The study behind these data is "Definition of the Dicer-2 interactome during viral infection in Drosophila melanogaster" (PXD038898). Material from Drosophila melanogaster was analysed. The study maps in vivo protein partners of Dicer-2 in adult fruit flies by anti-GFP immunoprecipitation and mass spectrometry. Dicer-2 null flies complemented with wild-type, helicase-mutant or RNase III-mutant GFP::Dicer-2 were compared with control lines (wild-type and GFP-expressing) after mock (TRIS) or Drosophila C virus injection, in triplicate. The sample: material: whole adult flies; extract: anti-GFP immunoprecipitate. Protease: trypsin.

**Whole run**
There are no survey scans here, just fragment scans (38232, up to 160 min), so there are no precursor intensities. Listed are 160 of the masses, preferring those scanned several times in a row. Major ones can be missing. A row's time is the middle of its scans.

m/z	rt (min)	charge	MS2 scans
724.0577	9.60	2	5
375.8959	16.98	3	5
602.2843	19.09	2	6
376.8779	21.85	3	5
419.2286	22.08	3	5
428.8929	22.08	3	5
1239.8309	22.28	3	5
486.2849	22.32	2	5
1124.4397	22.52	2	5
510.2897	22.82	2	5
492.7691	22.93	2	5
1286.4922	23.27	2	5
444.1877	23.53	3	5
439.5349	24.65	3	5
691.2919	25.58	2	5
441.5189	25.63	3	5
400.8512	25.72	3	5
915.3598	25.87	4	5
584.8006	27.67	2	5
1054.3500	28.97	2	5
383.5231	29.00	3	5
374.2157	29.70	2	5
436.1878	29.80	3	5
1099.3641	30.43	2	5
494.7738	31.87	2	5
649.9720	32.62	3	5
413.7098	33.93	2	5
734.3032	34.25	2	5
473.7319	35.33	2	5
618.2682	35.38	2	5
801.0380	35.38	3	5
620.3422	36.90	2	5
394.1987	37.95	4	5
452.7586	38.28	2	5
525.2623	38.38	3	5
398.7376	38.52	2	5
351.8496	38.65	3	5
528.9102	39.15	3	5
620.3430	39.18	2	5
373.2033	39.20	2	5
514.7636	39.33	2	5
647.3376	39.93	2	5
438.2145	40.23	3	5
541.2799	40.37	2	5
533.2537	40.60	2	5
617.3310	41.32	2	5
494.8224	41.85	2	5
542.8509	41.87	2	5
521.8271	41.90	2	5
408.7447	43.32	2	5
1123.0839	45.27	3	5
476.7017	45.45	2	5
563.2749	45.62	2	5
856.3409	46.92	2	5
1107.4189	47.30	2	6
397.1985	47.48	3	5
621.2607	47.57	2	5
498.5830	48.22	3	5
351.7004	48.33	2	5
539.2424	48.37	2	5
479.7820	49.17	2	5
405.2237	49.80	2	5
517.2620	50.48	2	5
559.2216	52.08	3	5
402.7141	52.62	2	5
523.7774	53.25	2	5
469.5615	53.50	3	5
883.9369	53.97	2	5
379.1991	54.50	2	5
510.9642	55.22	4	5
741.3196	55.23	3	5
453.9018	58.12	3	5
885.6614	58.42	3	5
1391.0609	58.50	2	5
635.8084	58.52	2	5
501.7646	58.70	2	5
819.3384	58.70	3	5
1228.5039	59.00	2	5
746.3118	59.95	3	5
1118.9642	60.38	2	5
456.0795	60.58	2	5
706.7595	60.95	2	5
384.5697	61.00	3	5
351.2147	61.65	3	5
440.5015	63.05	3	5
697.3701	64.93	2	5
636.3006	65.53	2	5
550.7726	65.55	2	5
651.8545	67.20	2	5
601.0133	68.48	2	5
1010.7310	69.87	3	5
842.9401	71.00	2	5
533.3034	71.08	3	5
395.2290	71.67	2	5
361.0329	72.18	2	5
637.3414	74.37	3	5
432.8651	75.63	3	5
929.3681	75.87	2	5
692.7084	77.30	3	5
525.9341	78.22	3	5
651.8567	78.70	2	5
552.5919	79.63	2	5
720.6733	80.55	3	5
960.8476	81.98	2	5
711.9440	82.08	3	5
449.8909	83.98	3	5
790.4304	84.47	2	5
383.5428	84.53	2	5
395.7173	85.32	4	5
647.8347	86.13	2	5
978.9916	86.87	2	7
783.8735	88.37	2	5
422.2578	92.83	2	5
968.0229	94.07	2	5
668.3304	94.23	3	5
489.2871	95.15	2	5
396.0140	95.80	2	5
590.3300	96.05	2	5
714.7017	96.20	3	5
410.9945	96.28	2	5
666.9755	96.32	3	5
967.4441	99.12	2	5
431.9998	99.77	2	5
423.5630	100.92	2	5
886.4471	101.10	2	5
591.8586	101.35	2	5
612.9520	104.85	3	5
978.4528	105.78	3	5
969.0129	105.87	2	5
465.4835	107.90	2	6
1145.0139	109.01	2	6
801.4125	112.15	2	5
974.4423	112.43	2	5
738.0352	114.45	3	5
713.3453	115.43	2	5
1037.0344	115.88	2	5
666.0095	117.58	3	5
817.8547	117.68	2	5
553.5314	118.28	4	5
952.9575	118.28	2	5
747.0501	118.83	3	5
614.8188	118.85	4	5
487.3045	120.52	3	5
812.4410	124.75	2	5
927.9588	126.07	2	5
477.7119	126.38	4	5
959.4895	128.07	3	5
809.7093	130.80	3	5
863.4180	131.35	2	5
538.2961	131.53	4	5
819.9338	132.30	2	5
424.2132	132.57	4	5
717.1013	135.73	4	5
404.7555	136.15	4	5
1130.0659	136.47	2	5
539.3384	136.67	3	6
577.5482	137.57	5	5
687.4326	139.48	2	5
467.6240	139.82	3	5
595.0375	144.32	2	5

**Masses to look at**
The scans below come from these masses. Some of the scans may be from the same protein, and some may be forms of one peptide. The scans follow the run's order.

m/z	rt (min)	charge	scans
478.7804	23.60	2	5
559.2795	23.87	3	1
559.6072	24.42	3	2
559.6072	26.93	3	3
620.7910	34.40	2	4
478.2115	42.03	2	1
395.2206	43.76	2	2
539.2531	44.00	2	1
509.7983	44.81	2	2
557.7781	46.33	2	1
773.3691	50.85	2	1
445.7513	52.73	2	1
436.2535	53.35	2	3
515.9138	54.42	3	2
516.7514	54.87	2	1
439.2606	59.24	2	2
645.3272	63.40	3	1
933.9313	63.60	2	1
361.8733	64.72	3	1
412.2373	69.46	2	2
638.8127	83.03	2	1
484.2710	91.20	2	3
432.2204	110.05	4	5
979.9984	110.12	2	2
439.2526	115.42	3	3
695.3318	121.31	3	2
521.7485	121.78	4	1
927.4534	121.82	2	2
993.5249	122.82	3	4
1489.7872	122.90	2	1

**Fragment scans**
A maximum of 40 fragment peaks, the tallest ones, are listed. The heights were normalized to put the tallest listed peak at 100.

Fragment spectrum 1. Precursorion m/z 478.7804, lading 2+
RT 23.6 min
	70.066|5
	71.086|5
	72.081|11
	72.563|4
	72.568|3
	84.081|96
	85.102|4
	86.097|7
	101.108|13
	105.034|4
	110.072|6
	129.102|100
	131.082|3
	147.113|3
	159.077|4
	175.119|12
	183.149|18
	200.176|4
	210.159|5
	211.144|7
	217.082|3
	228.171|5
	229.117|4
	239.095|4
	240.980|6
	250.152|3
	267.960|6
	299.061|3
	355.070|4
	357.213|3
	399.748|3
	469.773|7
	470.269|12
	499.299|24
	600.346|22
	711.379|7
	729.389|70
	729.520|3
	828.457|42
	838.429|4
Interpretation: KVETPVQR [0.99]
Peak annotations: 175.119 -> y1 +R, 499.299 -> y4 +PVQ, 250.152 -> y4^2, 600.346 -> y5 +T, 729.389 -> y6 +E, 828.457 -> y7 +V, 228.171 -> b2 +KV, 357.213 -> b3 +E, 711.379 -> y6-H2O, 210.159 -> b2-H2O, 211.144 -> b2-NH3, 101.108 -> a1, 200.176 -> a2, 469.773 -> precursor-H2O^2, 470.269 -> precursor-NH3^2, 229.117 -> internal VE, 70.066 -> imm. P, 72.081 -> imm. V, 84.081 -> imm. K-NH3

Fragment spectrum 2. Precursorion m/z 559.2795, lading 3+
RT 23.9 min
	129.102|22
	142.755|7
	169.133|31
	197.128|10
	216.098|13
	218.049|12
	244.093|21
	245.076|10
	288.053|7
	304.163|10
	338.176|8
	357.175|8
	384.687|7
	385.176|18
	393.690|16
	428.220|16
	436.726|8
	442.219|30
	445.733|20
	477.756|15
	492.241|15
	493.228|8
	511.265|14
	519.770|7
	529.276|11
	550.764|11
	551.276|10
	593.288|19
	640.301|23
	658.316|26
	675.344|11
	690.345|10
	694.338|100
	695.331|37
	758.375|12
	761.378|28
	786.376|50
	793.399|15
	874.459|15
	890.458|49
Interpretation: RKDEEQPVTTNGSSK [0.99]
Peak annotations: 492.241 -> y5, 593.288 -> y6 +T, 694.338 -> y7 +T, 793.399 -> y8 +V, 890.458 -> y9 +P, 445.733 -> y9^2, 529.276 -> b4, 658.316 -> b5 +E, 786.376 -> b6 +Q, 393.690 -> b6^2, 442.219 -> b7^2 +P, 129.102 -> y1-H2O, 436.726 -> y9-H2O^2, 511.265 -> b4-H2O, 640.301 -> b5-H2O, 384.687 -> b6-H2O^2, 385.176 -> b6-NH3^2, 758.375 -> a6, 169.133 -> internal PV-CO, 197.128 -> internal PV, 216.098 -> internal TN, 245.076 -> internal DE
Further peaks fit a co-eluting peptide: NEIAKEEER (2+), giving 244.093 -> b2, 304.163 -> y2, 357.175 -> b3, 690.345 -> y5, 761.378 -> y6, 874.459 -> y7

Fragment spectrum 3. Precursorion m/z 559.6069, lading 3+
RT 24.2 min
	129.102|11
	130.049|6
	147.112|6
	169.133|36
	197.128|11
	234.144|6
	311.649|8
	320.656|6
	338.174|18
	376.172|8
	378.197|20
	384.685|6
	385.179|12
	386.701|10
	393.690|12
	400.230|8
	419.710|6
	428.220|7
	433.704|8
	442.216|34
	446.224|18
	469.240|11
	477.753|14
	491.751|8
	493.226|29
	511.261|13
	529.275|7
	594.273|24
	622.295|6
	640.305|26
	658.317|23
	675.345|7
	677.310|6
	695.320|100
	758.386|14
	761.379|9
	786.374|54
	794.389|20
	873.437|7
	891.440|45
Relative to scan 2, this peptide measures about 0.98 Da heavier. Shared peaks include that scan's b4, b5, b6, b6^2 and b7^2. Moved by the same mass: that scan's y5 to 493.226, y6 to 594.273, y7 to 695.320, y8 to 794.389, y9 to 891.440.
Interpretation: RKDEEQPVTTN[+0.9840]GSSK [0.99]
Peak annotations: 147.112 -> y1 +K, 234.144 -> y2 +S, 378.197 -> y4 +GS, 493.226 -> y5 +N[+0.9840], 594.273 -> y6 +T, 695.320 -> y7 +T, 794.389 -> y8 +V, 891.440 -> y9 +P, 446.224 -> y9^2, 400.230 -> b3 +RKD, 529.275 -> b4 +E, 658.317 -> b5 +E, 786.374 -> b6 +Q, 393.690 -> b6^2, 442.216 -> b7^2 +P, 491.751 -> b8^2 +V, 129.102 -> y1-H2O, 677.310 -> y7-H2O, 873.437 -> y9-H2O, 511.261 -> b4-H2O, 640.305 -> b5-H2O, 320.656 -> b5-H2O^2, 384.685 -> b6-H2O^2, 385.179 -> b6-NH3^2, 433.704 -> b7-NH3^2, 169.133 -> internal PV-CO, 197.128 -> internal PV

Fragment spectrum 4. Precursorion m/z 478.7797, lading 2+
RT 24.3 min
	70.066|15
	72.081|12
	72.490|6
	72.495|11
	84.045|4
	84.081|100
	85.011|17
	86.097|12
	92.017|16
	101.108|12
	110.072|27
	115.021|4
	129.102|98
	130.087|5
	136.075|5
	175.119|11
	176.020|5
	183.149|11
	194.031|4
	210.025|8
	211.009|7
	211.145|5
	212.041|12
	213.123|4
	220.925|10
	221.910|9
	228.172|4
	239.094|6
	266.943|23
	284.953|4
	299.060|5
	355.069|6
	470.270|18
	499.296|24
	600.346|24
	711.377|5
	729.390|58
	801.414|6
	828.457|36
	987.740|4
Same precursor as scan 1. The peaks in common include scan 1's b2, y1, y4, y5, y6 and y7.
Interpretation: KVETPVQR [0.99]
Peak annotations: 175.119 -> y1 +R, 499.296 -> y4 +PVQ, 600.346 -> y5 +T, 729.390 -> y6 +E, 828.457 -> y7 +V, 228.172 -> b2 +KV, 711.377 -> y6-H2O, 211.145 -> b2-NH3, 101.108 -> a1, 470.270 -> precursor-NH3^2, 70.066 -> imm. P, 72.081 -> imm. V, 84.045 -> imm. E-H2O, 84.081 -> imm. K-NH3

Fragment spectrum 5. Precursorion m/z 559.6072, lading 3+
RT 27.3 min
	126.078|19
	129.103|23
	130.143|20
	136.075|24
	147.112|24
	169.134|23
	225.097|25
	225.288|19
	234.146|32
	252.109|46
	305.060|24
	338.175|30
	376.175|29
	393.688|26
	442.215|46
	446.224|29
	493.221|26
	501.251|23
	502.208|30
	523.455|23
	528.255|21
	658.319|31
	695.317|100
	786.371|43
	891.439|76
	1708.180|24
The same precursor as scan 3, but 3 min later. Recurring here: that scan's b6^2, b7^2, y1, y2, y5, y7, y9 and y9^2.
Interpretation: RKDEEQPVTTN[+0.9840]GSSK [0.90]
Peak annotations: 147.112 -> y1 +K, 234.146 -> y2 +S, 493.221 -> y5 +N[+0.9840]GS, 695.317 -> y7 +TT, 891.439 -> y9 +PV, 446.224 -> y9^2, 658.319 -> b5, 786.371 -> b6 +Q, 393.688 -> b6^2, 442.215 -> b7^2 +P, 129.103 -> y1-H2O, 501.251 -> y10-H2O^2

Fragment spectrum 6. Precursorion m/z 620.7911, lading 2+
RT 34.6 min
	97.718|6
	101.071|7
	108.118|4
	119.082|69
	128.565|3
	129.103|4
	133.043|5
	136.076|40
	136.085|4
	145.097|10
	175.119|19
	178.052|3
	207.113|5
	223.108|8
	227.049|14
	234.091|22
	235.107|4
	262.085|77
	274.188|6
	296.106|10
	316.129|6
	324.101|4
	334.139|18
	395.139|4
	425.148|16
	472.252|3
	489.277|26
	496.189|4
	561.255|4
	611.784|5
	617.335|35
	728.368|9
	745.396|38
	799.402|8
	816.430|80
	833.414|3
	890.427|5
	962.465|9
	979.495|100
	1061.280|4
Interpretation: TC[+57.0215]YAQQSQVR [0.99]
Peak annotations: 175.119 -> y1 +R, 274.188 -> y2 +V, 489.277 -> y4 +SQ, 617.335 -> y5 +Q, 745.396 -> y6 +Q, 816.430 -> y7 +A, 979.495 -> y8 +Y, 262.085 -> b2 +TC[+57.0215], 425.148 -> b3 +Y, 496.189 -> b4 +A, 472.252 -> y4-NH3, 728.368 -> y6-NH3, 799.402 -> y7-NH3, 962.465 -> y8-NH3, 234.091 -> a2, 611.784 -> precursor-H2O^2, 207.113 -> internal YA-CO, 235.107 -> internal YA, 296.106 -> internal C[+57.0215]Y-CO, 324.101 -> internal C[+57.0215]Y, 395.139 -> internal C[+57.0215]YA, 101.071 -> imm. Q, 133.043 -> imm. C(cam), 136.076 -> imm. Y

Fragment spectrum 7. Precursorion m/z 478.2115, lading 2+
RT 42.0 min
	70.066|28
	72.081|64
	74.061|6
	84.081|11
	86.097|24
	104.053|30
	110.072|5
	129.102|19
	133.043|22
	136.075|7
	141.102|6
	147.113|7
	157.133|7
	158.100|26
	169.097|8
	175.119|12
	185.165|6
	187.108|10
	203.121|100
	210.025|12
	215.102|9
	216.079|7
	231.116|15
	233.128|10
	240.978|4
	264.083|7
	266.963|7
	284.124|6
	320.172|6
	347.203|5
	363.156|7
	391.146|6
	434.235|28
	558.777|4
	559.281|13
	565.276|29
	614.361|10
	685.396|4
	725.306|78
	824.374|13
Interpretation: MVC[+57.0215]MSATR [0.99]
Peak annotations: 175.119 -> y1 +R, 347.203 -> y3 +AT, 434.235 -> y4 +S, 565.276 -> y5 +M, 725.306 -> y6 +C[+57.0215], 363.156 -> y6^2, 824.374 -> y7 +V, 231.116 -> b2 +MV, 391.146 -> b3 +C[+57.0215], 203.121 -> a2, 72.081 -> imm. V, 74.061 -> imm. T, 104.053 -> imm. M, 133.043 -> imm. C(cam)

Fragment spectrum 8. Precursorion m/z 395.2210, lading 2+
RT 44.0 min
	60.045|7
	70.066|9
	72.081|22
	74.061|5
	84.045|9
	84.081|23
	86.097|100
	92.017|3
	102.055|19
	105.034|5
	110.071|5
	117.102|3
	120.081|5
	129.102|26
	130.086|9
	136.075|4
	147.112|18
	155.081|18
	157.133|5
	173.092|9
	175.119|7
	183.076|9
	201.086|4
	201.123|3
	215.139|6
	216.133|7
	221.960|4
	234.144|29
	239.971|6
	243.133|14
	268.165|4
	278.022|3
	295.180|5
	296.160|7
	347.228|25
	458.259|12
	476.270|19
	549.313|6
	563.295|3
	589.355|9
Interpretation: EALELSK [0.99]
Peak annotations: 147.112 -> y1 +K, 234.144 -> y2 +S, 347.228 -> y3 +L, 476.270 -> y4 +E, 589.355 -> y5 +L, 295.180 -> y5^2, 201.086 -> b2 +EA, 129.102 -> y1-H2O, 130.086 -> y1-NH3, 216.133 -> y2-H2O, 458.259 -> y4-H2O, 183.076 -> b2-H2O, 296.160 -> b3-H2O, 102.055 -> a1, 173.092 -> a2, 201.123 -> internal LS, 215.139 -> internal LE-CO, 243.133 -> internal LE, 60.045 -> imm. S, 84.045 -> imm. E-H2O, 84.081 -> imm. K-NH3, 86.097 -> imm. L/I

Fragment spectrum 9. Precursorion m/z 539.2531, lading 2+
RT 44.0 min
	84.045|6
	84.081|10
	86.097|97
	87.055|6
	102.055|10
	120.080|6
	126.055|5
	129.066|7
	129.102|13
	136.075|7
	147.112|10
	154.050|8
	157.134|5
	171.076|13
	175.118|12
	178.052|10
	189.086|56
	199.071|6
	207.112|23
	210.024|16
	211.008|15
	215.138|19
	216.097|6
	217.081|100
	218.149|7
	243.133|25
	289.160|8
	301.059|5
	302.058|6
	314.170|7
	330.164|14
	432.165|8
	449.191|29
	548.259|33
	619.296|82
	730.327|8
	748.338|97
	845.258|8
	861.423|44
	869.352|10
Interpretation: SEIEAVC[+57.0215]NR [0.99]
Peak annotations: 175.118 -> y1 +R, 289.160 -> y2 +N, 449.191 -> y3 +C[+57.0215], 548.259 -> y4 +V, 619.296 -> y5 +A, 748.338 -> y6 +E, 861.423 -> y7 +I, 217.081 -> b2 +SE, 330.164 -> b3 +I, 432.165 -> y3-NH3, 730.327 -> y6-H2O, 199.071 -> b2-H2O, 189.086 -> a2, 215.138 -> internal EI-CO, 243.133 -> internal EI, 314.170 -> internal IEA, 84.045 -> imm. E-H2O, 86.097 -> imm. L/I, 87.055 -> imm. N, 102.055 -> imm. E

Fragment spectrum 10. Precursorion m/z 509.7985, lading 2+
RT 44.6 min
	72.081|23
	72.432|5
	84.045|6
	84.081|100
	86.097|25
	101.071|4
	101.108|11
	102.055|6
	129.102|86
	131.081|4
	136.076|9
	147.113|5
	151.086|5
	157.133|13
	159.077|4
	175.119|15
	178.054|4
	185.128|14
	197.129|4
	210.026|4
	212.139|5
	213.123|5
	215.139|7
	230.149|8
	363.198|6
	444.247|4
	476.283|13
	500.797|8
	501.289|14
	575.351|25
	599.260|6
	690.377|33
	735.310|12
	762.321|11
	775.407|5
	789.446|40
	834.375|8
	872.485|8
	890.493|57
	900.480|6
Interpretation: KTVDVLTSR [0.99]
Peak annotations: 175.119 -> y1 +R, 363.198 -> y3 +TS, 476.283 -> y4 +L, 575.351 -> y5 +V, 690.377 -> y6 +D, 789.446 -> y7 +V, 890.493 -> y8 +T, 230.149 -> b2 +KT, 444.247 -> b4 +VD, 872.485 -> y8-H2O, 212.139 -> b2-H2O, 213.123 -> b2-NH3, 101.108 -> a1, 500.797 -> precursor-H2O^2, 501.289 -> precursor-NH3^2, 197.129 -> internal LT-H2O, 215.139 -> internal LT, 72.081 -> imm. V, 84.081 -> imm. K-NH3, 86.097 -> imm. L/I

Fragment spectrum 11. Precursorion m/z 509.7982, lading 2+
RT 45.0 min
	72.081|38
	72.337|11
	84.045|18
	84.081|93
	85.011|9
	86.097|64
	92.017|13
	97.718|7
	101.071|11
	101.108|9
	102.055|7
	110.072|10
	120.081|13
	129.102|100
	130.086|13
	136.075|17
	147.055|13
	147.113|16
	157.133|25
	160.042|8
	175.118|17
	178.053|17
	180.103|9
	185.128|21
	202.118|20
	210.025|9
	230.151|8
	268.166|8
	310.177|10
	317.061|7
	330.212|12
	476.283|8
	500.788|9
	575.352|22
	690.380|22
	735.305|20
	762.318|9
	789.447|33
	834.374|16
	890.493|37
Same precursor as scan 10 and at about the same time. The peaks in common include scan 10's b2, y1, y4, y5, y6, y7 and y8.
Interpretation: KTVDVLTSR [0.99]
Peak annotations: 175.118 -> y1 +R, 476.283 -> y4 +LTS, 575.352 -> y5 +V, 690.380 -> y6 +D, 789.447 -> y7 +V, 890.493 -> y8 +T, 230.151 -> b2 +KT, 101.108 -> a1, 500.788 -> precursor-H2O^2, 72.081 -> imm. V, 84.081 -> imm. K-NH3, 86.097 -> imm. L/I

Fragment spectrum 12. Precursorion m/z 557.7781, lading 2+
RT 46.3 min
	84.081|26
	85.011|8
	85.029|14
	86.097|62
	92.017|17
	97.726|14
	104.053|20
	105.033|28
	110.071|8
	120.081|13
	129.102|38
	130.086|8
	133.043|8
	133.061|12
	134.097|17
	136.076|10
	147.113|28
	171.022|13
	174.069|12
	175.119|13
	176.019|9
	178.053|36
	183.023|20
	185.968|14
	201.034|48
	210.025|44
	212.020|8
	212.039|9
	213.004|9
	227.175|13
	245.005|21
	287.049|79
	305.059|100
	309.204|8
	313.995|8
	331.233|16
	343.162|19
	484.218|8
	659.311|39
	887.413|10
Interpretation: INDLPSNADR [0.90]
Peak annotations: 175.119 -> y1 +R, 659.311 -> y6, 887.413 -> y8 +DL, 343.162 -> b3 +IND, 86.097 -> imm. L/I

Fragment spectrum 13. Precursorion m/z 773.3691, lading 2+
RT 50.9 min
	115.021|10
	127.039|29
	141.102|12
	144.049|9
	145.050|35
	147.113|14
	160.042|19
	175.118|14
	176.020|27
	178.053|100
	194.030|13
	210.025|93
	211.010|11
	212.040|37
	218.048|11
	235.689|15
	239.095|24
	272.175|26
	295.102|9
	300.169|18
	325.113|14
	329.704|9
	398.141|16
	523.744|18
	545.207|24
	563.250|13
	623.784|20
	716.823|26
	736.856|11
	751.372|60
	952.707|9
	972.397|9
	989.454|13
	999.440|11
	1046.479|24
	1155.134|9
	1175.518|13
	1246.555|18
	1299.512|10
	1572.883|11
Interpretation: LWAEGPKDDSNSAR [0.90]
Peak annotations: 175.118 -> y1 +R, 989.454 -> y9, 1046.479 -> y10 +G, 523.744 -> y10^2, 1175.518 -> y11 +E, 1246.555 -> y12 +A, 623.784 -> y12^2, 716.823 -> y13^2 +W, 300.169 -> b2 +LW, 272.175 -> a2

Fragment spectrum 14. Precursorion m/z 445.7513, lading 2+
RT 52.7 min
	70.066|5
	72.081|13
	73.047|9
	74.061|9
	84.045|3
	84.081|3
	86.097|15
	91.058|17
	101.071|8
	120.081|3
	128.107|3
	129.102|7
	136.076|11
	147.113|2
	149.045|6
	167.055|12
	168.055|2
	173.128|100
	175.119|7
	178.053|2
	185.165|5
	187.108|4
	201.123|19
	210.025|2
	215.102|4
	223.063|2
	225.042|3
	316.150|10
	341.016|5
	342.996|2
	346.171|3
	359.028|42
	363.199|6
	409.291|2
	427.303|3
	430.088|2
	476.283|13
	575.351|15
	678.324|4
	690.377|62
Compared with scan 11, the neutral mass is about 128.09 Da lighter. Shared peaks include scan 11's y1, y4, y5 and y6.
Interpretation: TVDVLTSR [0.99]
Peak annotations: 175.119 -> y1 +R, 363.199 -> y3 +TS, 476.283 -> y4 +L, 575.351 -> y5 +V, 690.377 -> y6 +D, 201.123 -> b2 +TV, 316.150 -> b3 +D, 346.171 -> y3-NH3, 74.061 -> a1, 173.128 -> a2, 187.108 -> internal VD-CO, 215.102 -> internal VD, 72.081 -> imm. V, 86.097 -> imm. L/I

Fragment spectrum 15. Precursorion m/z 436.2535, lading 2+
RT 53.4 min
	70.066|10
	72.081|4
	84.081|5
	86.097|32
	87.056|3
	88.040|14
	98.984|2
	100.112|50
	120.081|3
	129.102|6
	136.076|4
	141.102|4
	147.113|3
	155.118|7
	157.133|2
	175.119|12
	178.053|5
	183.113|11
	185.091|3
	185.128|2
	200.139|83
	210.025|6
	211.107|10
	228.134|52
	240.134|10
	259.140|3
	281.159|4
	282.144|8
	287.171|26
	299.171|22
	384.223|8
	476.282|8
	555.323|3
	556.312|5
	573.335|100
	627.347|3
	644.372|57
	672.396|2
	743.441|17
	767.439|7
Interpretation: NLAPSITR [0.99]
Peak annotations: 175.119 -> y1 +R, 476.282 -> y4 +SIT, 573.335 -> y5 +P, 287.171 -> y5^2, 644.372 -> y6 +A, 228.134 -> b2 +NL, 299.171 -> b3 +A, 259.140 -> y2-NH3, 555.323 -> y5-H2O, 556.312 -> y5-NH3, 627.347 -> y6-NH3, 211.107 -> b2-NH3, 281.159 -> b3-H2O, 282.144 -> b3-NH3, 87.056 -> a1, 200.139 -> a2, 157.133 -> internal LA-CO, 185.091 -> internal PS, 185.128 -> internal LA, 70.066 -> imm. P, 86.097 -> imm. L/I

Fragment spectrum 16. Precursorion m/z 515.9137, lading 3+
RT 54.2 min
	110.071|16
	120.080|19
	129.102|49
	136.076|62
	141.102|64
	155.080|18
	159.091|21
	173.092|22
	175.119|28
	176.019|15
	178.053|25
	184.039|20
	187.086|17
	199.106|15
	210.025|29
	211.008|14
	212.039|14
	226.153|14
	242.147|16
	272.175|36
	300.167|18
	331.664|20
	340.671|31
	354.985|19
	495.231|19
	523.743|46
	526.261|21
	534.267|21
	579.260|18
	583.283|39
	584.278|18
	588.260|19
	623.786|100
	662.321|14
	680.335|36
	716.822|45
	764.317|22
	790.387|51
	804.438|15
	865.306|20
Same neutral mass as scan 13, in a different charge state, but 3 min later. Shared peaks include that scan's b2, y1, y10^2, y12^2 and y13^2.
Interpretation: LWAEGPKDDSNSAR [0.99]
Peak annotations: 175.119 -> y1 +R, 534.267 -> y5, 764.317 -> y7 +DD, 495.231 -> y9^2 +PK, 523.743 -> y10^2 +G, 588.260 -> y11^2 +E, 623.786 -> y12^2 +A, 716.822 -> y13^2 +W, 300.167 -> b2 +LW, 579.260 -> y11-H2O^2, 272.175 -> a2, 159.091 -> imm. W
Further peaks fit a co-eluting peptide: YSGHSMSDPGTSYR (3+), giving 526.261 -> y4, 583.283 -> y5, 680.335 -> y6, 865.306 -> b8

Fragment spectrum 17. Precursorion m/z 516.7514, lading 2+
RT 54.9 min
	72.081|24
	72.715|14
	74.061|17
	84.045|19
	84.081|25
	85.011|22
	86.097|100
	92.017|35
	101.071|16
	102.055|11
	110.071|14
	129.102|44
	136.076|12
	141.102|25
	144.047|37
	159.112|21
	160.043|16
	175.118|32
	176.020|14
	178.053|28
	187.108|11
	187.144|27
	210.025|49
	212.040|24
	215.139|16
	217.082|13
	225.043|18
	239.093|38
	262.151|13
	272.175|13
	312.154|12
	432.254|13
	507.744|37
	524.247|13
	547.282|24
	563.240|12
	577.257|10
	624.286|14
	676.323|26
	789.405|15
Interpretation: QDIEDAVSR [0.99]
Peak annotations: 175.118 -> y1 +R, 262.151 -> y2 +S, 432.254 -> y4 +AV, 547.282 -> y5 +D, 676.323 -> y6 +E, 789.405 -> y7 +I, 101.071 -> a1, 507.744 -> precursor-H2O^2, 72.081 -> imm. V, 84.045 -> imm. E-H2O, 86.097 -> imm. L/I, 102.055 -> imm. E

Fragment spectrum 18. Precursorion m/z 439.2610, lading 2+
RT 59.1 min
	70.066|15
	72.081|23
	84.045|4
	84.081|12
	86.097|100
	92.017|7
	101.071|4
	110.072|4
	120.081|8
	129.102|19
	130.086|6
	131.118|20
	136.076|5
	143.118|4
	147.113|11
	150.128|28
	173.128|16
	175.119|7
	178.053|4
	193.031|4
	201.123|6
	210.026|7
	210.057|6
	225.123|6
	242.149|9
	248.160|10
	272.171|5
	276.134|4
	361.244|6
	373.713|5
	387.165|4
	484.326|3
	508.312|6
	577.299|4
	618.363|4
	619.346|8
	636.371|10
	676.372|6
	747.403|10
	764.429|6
Interpretation: LQQFLTK [0.99]
Peak annotations: 147.113 -> y1 +K, 248.160 -> y2 +T, 361.244 -> y3 +L, 508.312 -> y4 +F, 636.371 -> y5 +Q, 764.429 -> y6 +Q, 242.149 -> b2 +LQ, 129.102 -> y1-H2O, 130.086 -> y1-NH3, 618.363 -> y5-H2O, 619.346 -> y5-NH3, 747.403 -> y6-NH3, 373.713 -> y6-H2O^2, 225.123 -> b2-NH3, 276.134 -> internal QF, 84.045 -> imm. Q-NH3, 84.081 -> imm. K-NH3, 86.097 -> imm. L/I, 101.071 -> imm. Q, 120.081 -> imm. F

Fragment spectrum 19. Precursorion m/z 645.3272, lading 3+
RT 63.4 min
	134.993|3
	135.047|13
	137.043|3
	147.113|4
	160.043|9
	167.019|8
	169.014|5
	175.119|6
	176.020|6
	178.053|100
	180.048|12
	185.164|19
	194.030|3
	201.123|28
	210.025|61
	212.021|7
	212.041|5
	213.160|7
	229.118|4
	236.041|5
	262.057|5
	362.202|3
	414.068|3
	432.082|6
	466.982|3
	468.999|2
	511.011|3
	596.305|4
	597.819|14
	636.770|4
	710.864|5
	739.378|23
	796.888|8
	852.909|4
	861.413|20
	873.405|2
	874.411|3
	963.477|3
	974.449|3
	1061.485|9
Interpretation: VIEDGPEPRPQLQGENR [0.90]
Peak annotations: 175.119 -> y1 +R, 597.819 -> y10^2, 710.864 -> y12^2 +PE, 739.378 -> y13^2 +G, 796.888 -> y14^2 +D, 861.413 -> y15^2 +E, 213.160 -> b2 +VI, 185.164 -> a2

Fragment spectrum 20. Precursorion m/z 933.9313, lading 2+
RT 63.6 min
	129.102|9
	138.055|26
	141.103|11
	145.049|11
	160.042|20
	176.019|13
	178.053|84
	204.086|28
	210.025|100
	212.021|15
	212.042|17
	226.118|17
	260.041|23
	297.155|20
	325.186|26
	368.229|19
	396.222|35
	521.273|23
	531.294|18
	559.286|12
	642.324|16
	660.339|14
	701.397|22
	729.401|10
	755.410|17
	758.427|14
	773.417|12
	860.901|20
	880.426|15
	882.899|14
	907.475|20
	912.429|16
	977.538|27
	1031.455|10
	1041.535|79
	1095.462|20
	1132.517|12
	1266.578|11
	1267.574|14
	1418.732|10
Interpretation: unidentified

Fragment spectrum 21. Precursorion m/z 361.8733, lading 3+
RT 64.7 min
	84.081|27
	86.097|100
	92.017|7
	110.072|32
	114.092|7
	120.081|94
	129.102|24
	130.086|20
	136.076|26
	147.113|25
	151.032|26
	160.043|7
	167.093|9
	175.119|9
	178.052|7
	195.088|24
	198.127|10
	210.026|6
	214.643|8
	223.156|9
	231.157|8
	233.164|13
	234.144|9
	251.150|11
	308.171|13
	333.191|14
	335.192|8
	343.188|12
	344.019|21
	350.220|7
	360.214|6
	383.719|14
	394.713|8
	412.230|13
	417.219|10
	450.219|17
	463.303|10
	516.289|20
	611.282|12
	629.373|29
Interpretation: FIGHLVNQR [0.99]
Peak annotations: 175.119 -> y1 +R, 417.219 -> y3 +NQ, 516.289 -> y4 +V, 629.373 -> y5 +L, 383.719 -> y6^2 +H, 412.230 -> y7^2 +G, 233.164 -> a2, 167.093 -> internal GH-CO, 195.088 -> internal GH, 223.156 -> internal HL-CO, 251.150 -> internal HL, 308.171 -> internal IGH, 350.220 -> internal HLV, 86.097 -> imm. L/I, 110.072 -> imm. H, 120.081 -> imm. F

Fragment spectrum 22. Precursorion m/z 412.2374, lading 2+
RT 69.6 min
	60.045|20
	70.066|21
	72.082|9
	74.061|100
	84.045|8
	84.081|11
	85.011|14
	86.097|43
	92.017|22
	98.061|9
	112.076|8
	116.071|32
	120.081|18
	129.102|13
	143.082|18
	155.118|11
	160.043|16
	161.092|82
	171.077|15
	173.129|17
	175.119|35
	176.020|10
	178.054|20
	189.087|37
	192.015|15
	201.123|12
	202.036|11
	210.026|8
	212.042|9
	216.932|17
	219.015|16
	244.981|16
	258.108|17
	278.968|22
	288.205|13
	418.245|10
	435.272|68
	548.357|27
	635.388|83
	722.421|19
Interpretation: TSSIFLR [0.99]
Peak annotations: 175.119 -> y1 +R, 288.205 -> y2 +L, 435.272 -> y3 +F, 548.357 -> y4 +I, 635.388 -> y5 +S, 722.421 -> y6 +S, 189.087 -> b2 +TS, 418.245 -> y3-NH3, 171.077 -> b2-H2O, 258.108 -> b3-H2O, 74.061 -> a1, 161.092 -> a2, 173.129 -> internal SI-CO, 201.123 -> internal SI, 60.045 -> imm. S, 86.097 -> imm. L/I, 120.081 -> imm. F

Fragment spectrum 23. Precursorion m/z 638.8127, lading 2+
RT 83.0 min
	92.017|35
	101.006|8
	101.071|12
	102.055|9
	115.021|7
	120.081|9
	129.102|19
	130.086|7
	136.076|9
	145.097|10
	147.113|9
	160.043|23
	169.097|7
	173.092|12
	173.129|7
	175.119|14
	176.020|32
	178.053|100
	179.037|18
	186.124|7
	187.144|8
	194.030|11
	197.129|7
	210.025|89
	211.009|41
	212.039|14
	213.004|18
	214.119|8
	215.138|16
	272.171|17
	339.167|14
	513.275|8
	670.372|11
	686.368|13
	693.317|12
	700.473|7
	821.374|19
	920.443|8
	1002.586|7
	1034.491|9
Interpretation: ELNVQEYEPR [0.99]
Peak annotations: 175.119 -> y1 +R, 272.171 -> y2 +P, 693.317 -> y5 +EYE, 821.374 -> y6 +Q, 920.443 -> y7 +V, 1034.491 -> y8 +N, 339.167 -> b3-H2O, 102.055 -> a1, 215.138 -> a2, 101.071 -> imm. Q, 136.076 -> imm. Y

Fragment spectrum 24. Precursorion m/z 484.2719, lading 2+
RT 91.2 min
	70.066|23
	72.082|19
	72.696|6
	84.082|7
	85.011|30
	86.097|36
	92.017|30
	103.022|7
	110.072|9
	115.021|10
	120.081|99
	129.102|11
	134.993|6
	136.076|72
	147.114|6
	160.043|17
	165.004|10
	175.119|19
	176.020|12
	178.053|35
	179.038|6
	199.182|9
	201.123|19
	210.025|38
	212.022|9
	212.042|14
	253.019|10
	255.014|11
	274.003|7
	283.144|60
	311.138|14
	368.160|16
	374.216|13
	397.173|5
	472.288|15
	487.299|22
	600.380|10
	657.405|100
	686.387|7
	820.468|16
Interpretation: FYGLLAQR [0.99]
Peak annotations: 175.119 -> y1 +R, 374.216 -> y3 +AQ, 487.299 -> y4 +L, 600.380 -> y5 +L, 657.405 -> y6 +G, 820.468 -> y7 +Y, 311.138 -> b2 +FY, 368.160 -> b3 +G, 283.144 -> a2, 86.097 -> imm. L/I, 120.081 -> imm. F, 136.076 -> imm. Y

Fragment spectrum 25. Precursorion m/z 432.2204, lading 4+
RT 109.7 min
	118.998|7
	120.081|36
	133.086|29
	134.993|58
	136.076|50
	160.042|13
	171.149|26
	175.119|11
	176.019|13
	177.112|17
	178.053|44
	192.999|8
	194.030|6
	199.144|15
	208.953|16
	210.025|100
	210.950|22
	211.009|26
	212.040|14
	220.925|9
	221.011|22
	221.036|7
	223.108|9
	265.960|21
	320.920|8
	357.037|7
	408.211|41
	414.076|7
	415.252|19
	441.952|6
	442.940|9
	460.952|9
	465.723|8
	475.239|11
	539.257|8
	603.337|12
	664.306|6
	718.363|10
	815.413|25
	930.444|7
Interpretation: VVVTSYFDPDKYHR [0.99]
Peak annotations: 175.119 -> y1 +R, 475.239 -> y3 +YH, 603.337 -> y4 +K, 718.363 -> y5 +D, 815.413 -> y6 +P, 408.211 -> y6^2, 930.444 -> y7 +D, 465.723 -> y7^2, 539.257 -> y8^2 +F, 664.306 -> y10^2 +SY, 199.144 -> b2 +VV, 171.149 -> a2, 120.081 -> imm. F, 136.076 -> imm. Y

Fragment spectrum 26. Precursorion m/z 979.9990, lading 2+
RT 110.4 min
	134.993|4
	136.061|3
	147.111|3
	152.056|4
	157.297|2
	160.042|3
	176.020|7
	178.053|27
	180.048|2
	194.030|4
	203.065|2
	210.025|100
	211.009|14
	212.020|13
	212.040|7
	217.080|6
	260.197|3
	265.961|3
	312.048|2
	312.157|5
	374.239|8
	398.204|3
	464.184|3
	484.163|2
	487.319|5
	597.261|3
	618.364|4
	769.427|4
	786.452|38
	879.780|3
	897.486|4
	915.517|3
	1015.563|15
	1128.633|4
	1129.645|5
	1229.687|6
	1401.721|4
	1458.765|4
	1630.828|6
Interpretation: ESIGGGGGDTLTQPAMLNLK [0.99]
Peak annotations: 147.111 -> y1 +K, 260.197 -> y2 +L, 374.239 -> y3 +N, 487.319 -> y4 +L, 618.364 -> y5 +M, 786.452 -> y7 +PA, 1015.563 -> y9 +TQ, 1128.633 -> y10 +L, 1229.687 -> y11 +T, 1401.721 -> y13 +GD, 1458.765 -> y14 +G, 217.080 -> b2 +ES, 769.427 -> y7-NH3, 897.486 -> y8-NH3, 312.157 -> b3-H2O, 597.261 -> b8-H2O, 398.204 -> internal TQPA, 1129.645 -> y10+i

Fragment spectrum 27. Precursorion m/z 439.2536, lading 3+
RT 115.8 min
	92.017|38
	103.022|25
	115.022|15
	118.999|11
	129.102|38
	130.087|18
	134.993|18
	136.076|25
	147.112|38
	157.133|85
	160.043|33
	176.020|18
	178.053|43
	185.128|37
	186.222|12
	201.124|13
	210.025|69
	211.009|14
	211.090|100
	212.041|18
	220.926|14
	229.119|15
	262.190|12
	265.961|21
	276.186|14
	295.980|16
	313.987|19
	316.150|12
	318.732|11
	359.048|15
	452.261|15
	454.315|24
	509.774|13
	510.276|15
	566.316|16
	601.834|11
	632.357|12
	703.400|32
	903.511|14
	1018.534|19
Interpretation: LALDSIAKDIEK [0.99]
Peak annotations: 147.112 -> y1 +K, 632.357 -> y5, 703.400 -> y6 +A, 903.511 -> y8 +SI, 452.261 -> y8^2, 1018.534 -> y9 +D, 509.774 -> y9^2, 566.316 -> y10^2 +L, 601.834 -> y11^2 +A, 185.128 -> b2 +LA, 129.102 -> y1-H2O, 130.087 -> y1-NH3, 157.133 -> a2, 316.150 -> internal LDS, 510.276 -> y9^2+i

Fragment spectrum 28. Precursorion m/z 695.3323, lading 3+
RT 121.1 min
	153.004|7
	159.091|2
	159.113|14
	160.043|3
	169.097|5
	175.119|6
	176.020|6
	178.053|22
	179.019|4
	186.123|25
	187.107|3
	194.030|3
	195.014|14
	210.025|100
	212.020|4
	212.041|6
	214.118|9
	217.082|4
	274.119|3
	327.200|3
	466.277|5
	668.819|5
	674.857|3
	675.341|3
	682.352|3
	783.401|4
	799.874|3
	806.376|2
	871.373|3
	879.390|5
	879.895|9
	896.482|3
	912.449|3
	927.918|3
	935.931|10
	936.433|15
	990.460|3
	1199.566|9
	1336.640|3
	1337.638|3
Interpretation: NVLC[+57.0215]NFHGMDLTTDKYR [0.90]
Peak annotations: 175.119 -> y1 +R, 466.277 -> y3 +KY, 682.352 -> y5 +TD, 783.401 -> y6 +T, 896.482 -> y7 +L, 1199.566 -> y10 +GMD, 1336.640 -> y11 +H, 668.819 -> y11^2, 879.390 -> y14^2 +C[+57.0215]NF, 935.931 -> y15^2 +L, 214.118 -> b2 +NV, 327.200 -> b3 +L, 186.123 -> a2, 879.895 -> y14^2+i, 936.433 -> y15^2+i, 1337.638 -> y11+i

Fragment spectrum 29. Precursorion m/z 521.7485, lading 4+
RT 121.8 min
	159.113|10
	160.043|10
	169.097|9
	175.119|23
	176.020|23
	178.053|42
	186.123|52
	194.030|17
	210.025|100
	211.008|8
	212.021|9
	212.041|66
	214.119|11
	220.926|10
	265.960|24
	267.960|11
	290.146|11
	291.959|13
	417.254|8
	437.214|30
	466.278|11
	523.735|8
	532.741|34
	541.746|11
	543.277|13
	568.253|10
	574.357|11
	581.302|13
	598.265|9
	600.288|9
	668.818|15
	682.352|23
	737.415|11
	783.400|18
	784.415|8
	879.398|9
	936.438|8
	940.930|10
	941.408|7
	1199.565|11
Same neutral mass as scan 28, in a different charge state. The peaks in common include scan 28's b2, y1, y3, y5, y6, y10, y11^2 and y14^2.
Interpretation: NVLC[+57.0215]NFHGMDLTTDKYR [0.99]
Peak annotations: 175.119 -> y1 +R, 466.278 -> y3 +KY, 581.302 -> y4 +D, 682.352 -> y5 +T, 783.400 -> y6 +T, 1199.565 -> y10, 600.288 -> y10^2, 668.818 -> y11^2 +H, 879.398 -> y14^2 +C[+57.0215]NF, 214.119 -> b2 +NV, 186.123 -> a2

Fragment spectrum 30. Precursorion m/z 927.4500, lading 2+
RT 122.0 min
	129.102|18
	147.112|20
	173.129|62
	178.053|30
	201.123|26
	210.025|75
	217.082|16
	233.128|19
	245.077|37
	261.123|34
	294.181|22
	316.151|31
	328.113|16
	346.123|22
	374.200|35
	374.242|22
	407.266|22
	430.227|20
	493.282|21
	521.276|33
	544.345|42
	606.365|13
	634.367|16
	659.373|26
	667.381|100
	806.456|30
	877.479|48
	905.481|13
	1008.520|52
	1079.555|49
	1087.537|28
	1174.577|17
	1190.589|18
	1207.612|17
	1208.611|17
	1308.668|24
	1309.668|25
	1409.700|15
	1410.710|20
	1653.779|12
Interpretation: SIDETTQAMAFDGINLK [0.99]
Peak annotations: 147.112 -> y1 +K, 374.242 -> y3 +NL, 544.345 -> y5 +GI, 659.373 -> y6 +D, 877.479 -> y8 +AF, 1008.520 -> y9 +M, 1079.555 -> y10 +A, 1207.612 -> y11 +Q, 1308.668 -> y12 +T, 1409.700 -> y13 +T, 1653.779 -> y15 +DE, 201.123 -> b2 +SI, 316.151 -> b3 +D, 129.102 -> y1-H2O, 1190.589 -> y11-NH3, 173.129 -> a2, 217.082 -> internal DE-CO, 245.077 -> internal DE, 328.113 -> internal DET-H2O, 346.123 -> internal DET, 1208.611 -> y11+i, 1309.668 -> y12+i, 1410.710 -> y13+i

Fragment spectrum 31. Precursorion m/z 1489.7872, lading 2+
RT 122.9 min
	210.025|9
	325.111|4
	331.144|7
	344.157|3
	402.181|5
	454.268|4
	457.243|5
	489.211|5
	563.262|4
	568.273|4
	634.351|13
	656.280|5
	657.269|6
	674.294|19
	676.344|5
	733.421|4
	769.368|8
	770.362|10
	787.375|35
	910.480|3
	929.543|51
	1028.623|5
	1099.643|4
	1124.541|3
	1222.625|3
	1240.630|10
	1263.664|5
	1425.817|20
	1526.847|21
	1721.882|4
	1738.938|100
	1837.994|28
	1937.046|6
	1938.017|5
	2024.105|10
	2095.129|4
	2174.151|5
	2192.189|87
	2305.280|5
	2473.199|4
Interpretation: AMQASGQIPASVVPDTPQTAVPVVGSTITR [0.99]
Peak annotations: 634.351 -> y6, 733.421 -> y7 +V, 929.543 -> y9 +PV, 1028.623 -> y10 +V, 1099.643 -> y11 +A, 1425.817 -> y14 +PQT, 1526.847 -> y15 +T, 1738.938 -> y17 +PD, 1837.994 -> y18 +V, 1937.046 -> y19 +V, 2024.105 -> y20 +S, 2095.129 -> y21 +A, 2192.189 -> y22 +P, 2305.280 -> y23 +I, 331.144 -> b3 +AMQ, 402.181 -> b4 +A, 489.211 -> b5 +S, 674.294 -> b7 +GQ, 787.375 -> b8 +I, 1240.630 -> b13, 1721.882 -> y17-NH3, 2174.151 -> y22-H2O, 656.280 -> b7-H2O, 657.269 -> b7-NH3, 769.368 -> b8-H2O, 770.362 -> b8-NH3, 1124.541 -> b12-NH3, 1222.625 -> b13-H2O, 344.157 -> internal QASG, 454.268 -> internal PASVV

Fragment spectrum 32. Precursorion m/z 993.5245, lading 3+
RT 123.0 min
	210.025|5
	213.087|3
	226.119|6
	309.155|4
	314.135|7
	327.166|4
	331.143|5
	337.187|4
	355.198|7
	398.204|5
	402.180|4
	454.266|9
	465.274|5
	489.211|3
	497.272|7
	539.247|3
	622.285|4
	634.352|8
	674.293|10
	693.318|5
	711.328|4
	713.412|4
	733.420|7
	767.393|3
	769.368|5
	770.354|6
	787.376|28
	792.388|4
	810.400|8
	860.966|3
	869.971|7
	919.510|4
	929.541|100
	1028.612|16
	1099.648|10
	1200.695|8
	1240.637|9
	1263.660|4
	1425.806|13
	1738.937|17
Same neutral mass as scan 31, at another charge and at about the same time. Shared peaks include scan 31's b13, y6, y7, y9, y10, y11, y14 and y17.
Interpretation: AMQASGQIPASVVPDTPQTAVPVVGSTITR [0.90]
Peak annotations: 634.352 -> y6, 733.420 -> y7 +V, 929.541 -> y9 +PV, 465.274 -> y9^2, 1028.612 -> y10 +V, 1099.648 -> y11 +A, 1200.695 -> y12 +T, 1425.806 -> y14 +PQ, 713.412 -> y14^2, 1738.937 -> y17 +PDT, 869.971 -> y17^2, 919.510 -> y18^2 +V, 331.143 -> b3 +AMQ, 402.180 -> b4 +A, 489.211 -> b5 +S, 674.293 -> b7 +GQ, 787.376 -> b8 +I, 1240.637 -> b13, 860.966 -> y17-H2O^2, 769.368 -> b8-H2O, 770.354 -> b8-NH3, 213.087 -> internal PD, 226.119 -> internal PQ, 309.155 -> internal TPQ-H2O, 314.135 -> internal PDT, 327.166 -> internal TPQ, 355.198 -> internal PASV, 398.204 -> internal PQTA, 454.266 -> internal PASVV, 497.272 -> internal PQTAV, 539.247 -> internal PDTPQ

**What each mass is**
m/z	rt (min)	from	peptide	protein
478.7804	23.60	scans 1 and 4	KVETPVQR	ncm
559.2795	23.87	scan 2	RKDEEQPVTTNGSSK	ncm
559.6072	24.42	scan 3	RKDEEQPVTTN[+0.9840]GSSK	ncm
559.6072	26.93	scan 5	RKDEEQPVTTN[+0.9840]GSSK	ncm
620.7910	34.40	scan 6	TC[+57.0215]YAQQSQVR	RpS3A
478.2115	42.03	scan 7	MVC[+57.0215]MSATR	ncm
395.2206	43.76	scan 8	EALELSK	bor
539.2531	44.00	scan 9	SEIEAVC[+57.0215]NR	Ars2
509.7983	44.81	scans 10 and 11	KTVDVLTSR	ncm
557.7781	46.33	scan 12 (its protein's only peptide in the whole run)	INDLPSNADR	numb (rests on one peptide)
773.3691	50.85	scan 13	LWAEGPKDDSNSAR	Ars2
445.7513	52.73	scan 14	TVDVLTSR	ncm
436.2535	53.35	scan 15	NLAPSITR	Ars2
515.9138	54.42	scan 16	LWAEGPKDDSNSAR	Ars2
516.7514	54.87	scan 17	QDIEDAVSR	salsa
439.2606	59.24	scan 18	LQQFLTK	Ars2
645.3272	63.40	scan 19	VIEDGPEPRPQLQGENR	salsa
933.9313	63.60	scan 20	unknown	-
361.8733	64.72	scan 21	FIGHLVNQR	ncm
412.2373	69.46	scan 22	TSSIFLR	Ars2
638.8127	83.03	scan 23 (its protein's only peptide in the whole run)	ELNVQEYEPR	Taf9 (rests on one peptide)
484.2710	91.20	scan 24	FYGLLAQR	ncm
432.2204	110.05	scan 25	VVVTSYFDPDKYHR	U2af50
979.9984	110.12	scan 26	ESIGGGGGDTLTQPAMLNLK	Ars2
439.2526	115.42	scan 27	LALDSIAKDIEK	RpS3A
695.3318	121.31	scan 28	NVLC[+57.0215]NFHGMDLTTDKYR	RpS3A
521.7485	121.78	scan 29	NVLC[+57.0215]NFHGMDLTTDKYR	RpS3A
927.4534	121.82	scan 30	SIDETTQAMAFDGINLK	U2af50
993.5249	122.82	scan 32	AMQASGQIPASVVPDTPQTAVPVVGSTITR	U2af50
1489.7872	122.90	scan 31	AMQASGQIPASVVPDTPQTAVPVVGSTITR	U2af50

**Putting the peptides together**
- Scans 1, 2, 3, 4, 5, 7, 10, 11, 14, 21 and 24: 7 peptides of Pre-mRNA-splicing factor CWC22 homolog (ncm, Q9VJ87). These scans cover residues 124-131, 162-176, 377-385, 508-524 and 762-769 of its 1330 residues.
- Scans 6, 27, 28 and 29: 3 peptides of Small ribosomal subunit protein eS1 (RpS3A, P55830). These scans cover residues 98-114, 156-165 and 191-202 of its 268 residues.
- Scans 9, 13, 15, 16, 18, 22 and 26: 6 peptides of Serrate RNA effector molecule homolog (Ars2, Q9V9K7). These scans cover residues 140-159, 514-537, 631-644 and 769-775 of its 943 residues.
- Scans 17 and 19: 2 peptides of RNA helicase aquarius (salsa, Q7KSN8). These scans cover residues 498-506 and 622-638 of its 1486 residues.
- Scans 25, 30, 31 and 32: 3 peptides of Splicing factor U2AF 50 kDa subunit (U2af50, Q24562). These scans cover residues 61-90, 148-164 and 400-413 of its 416 residues.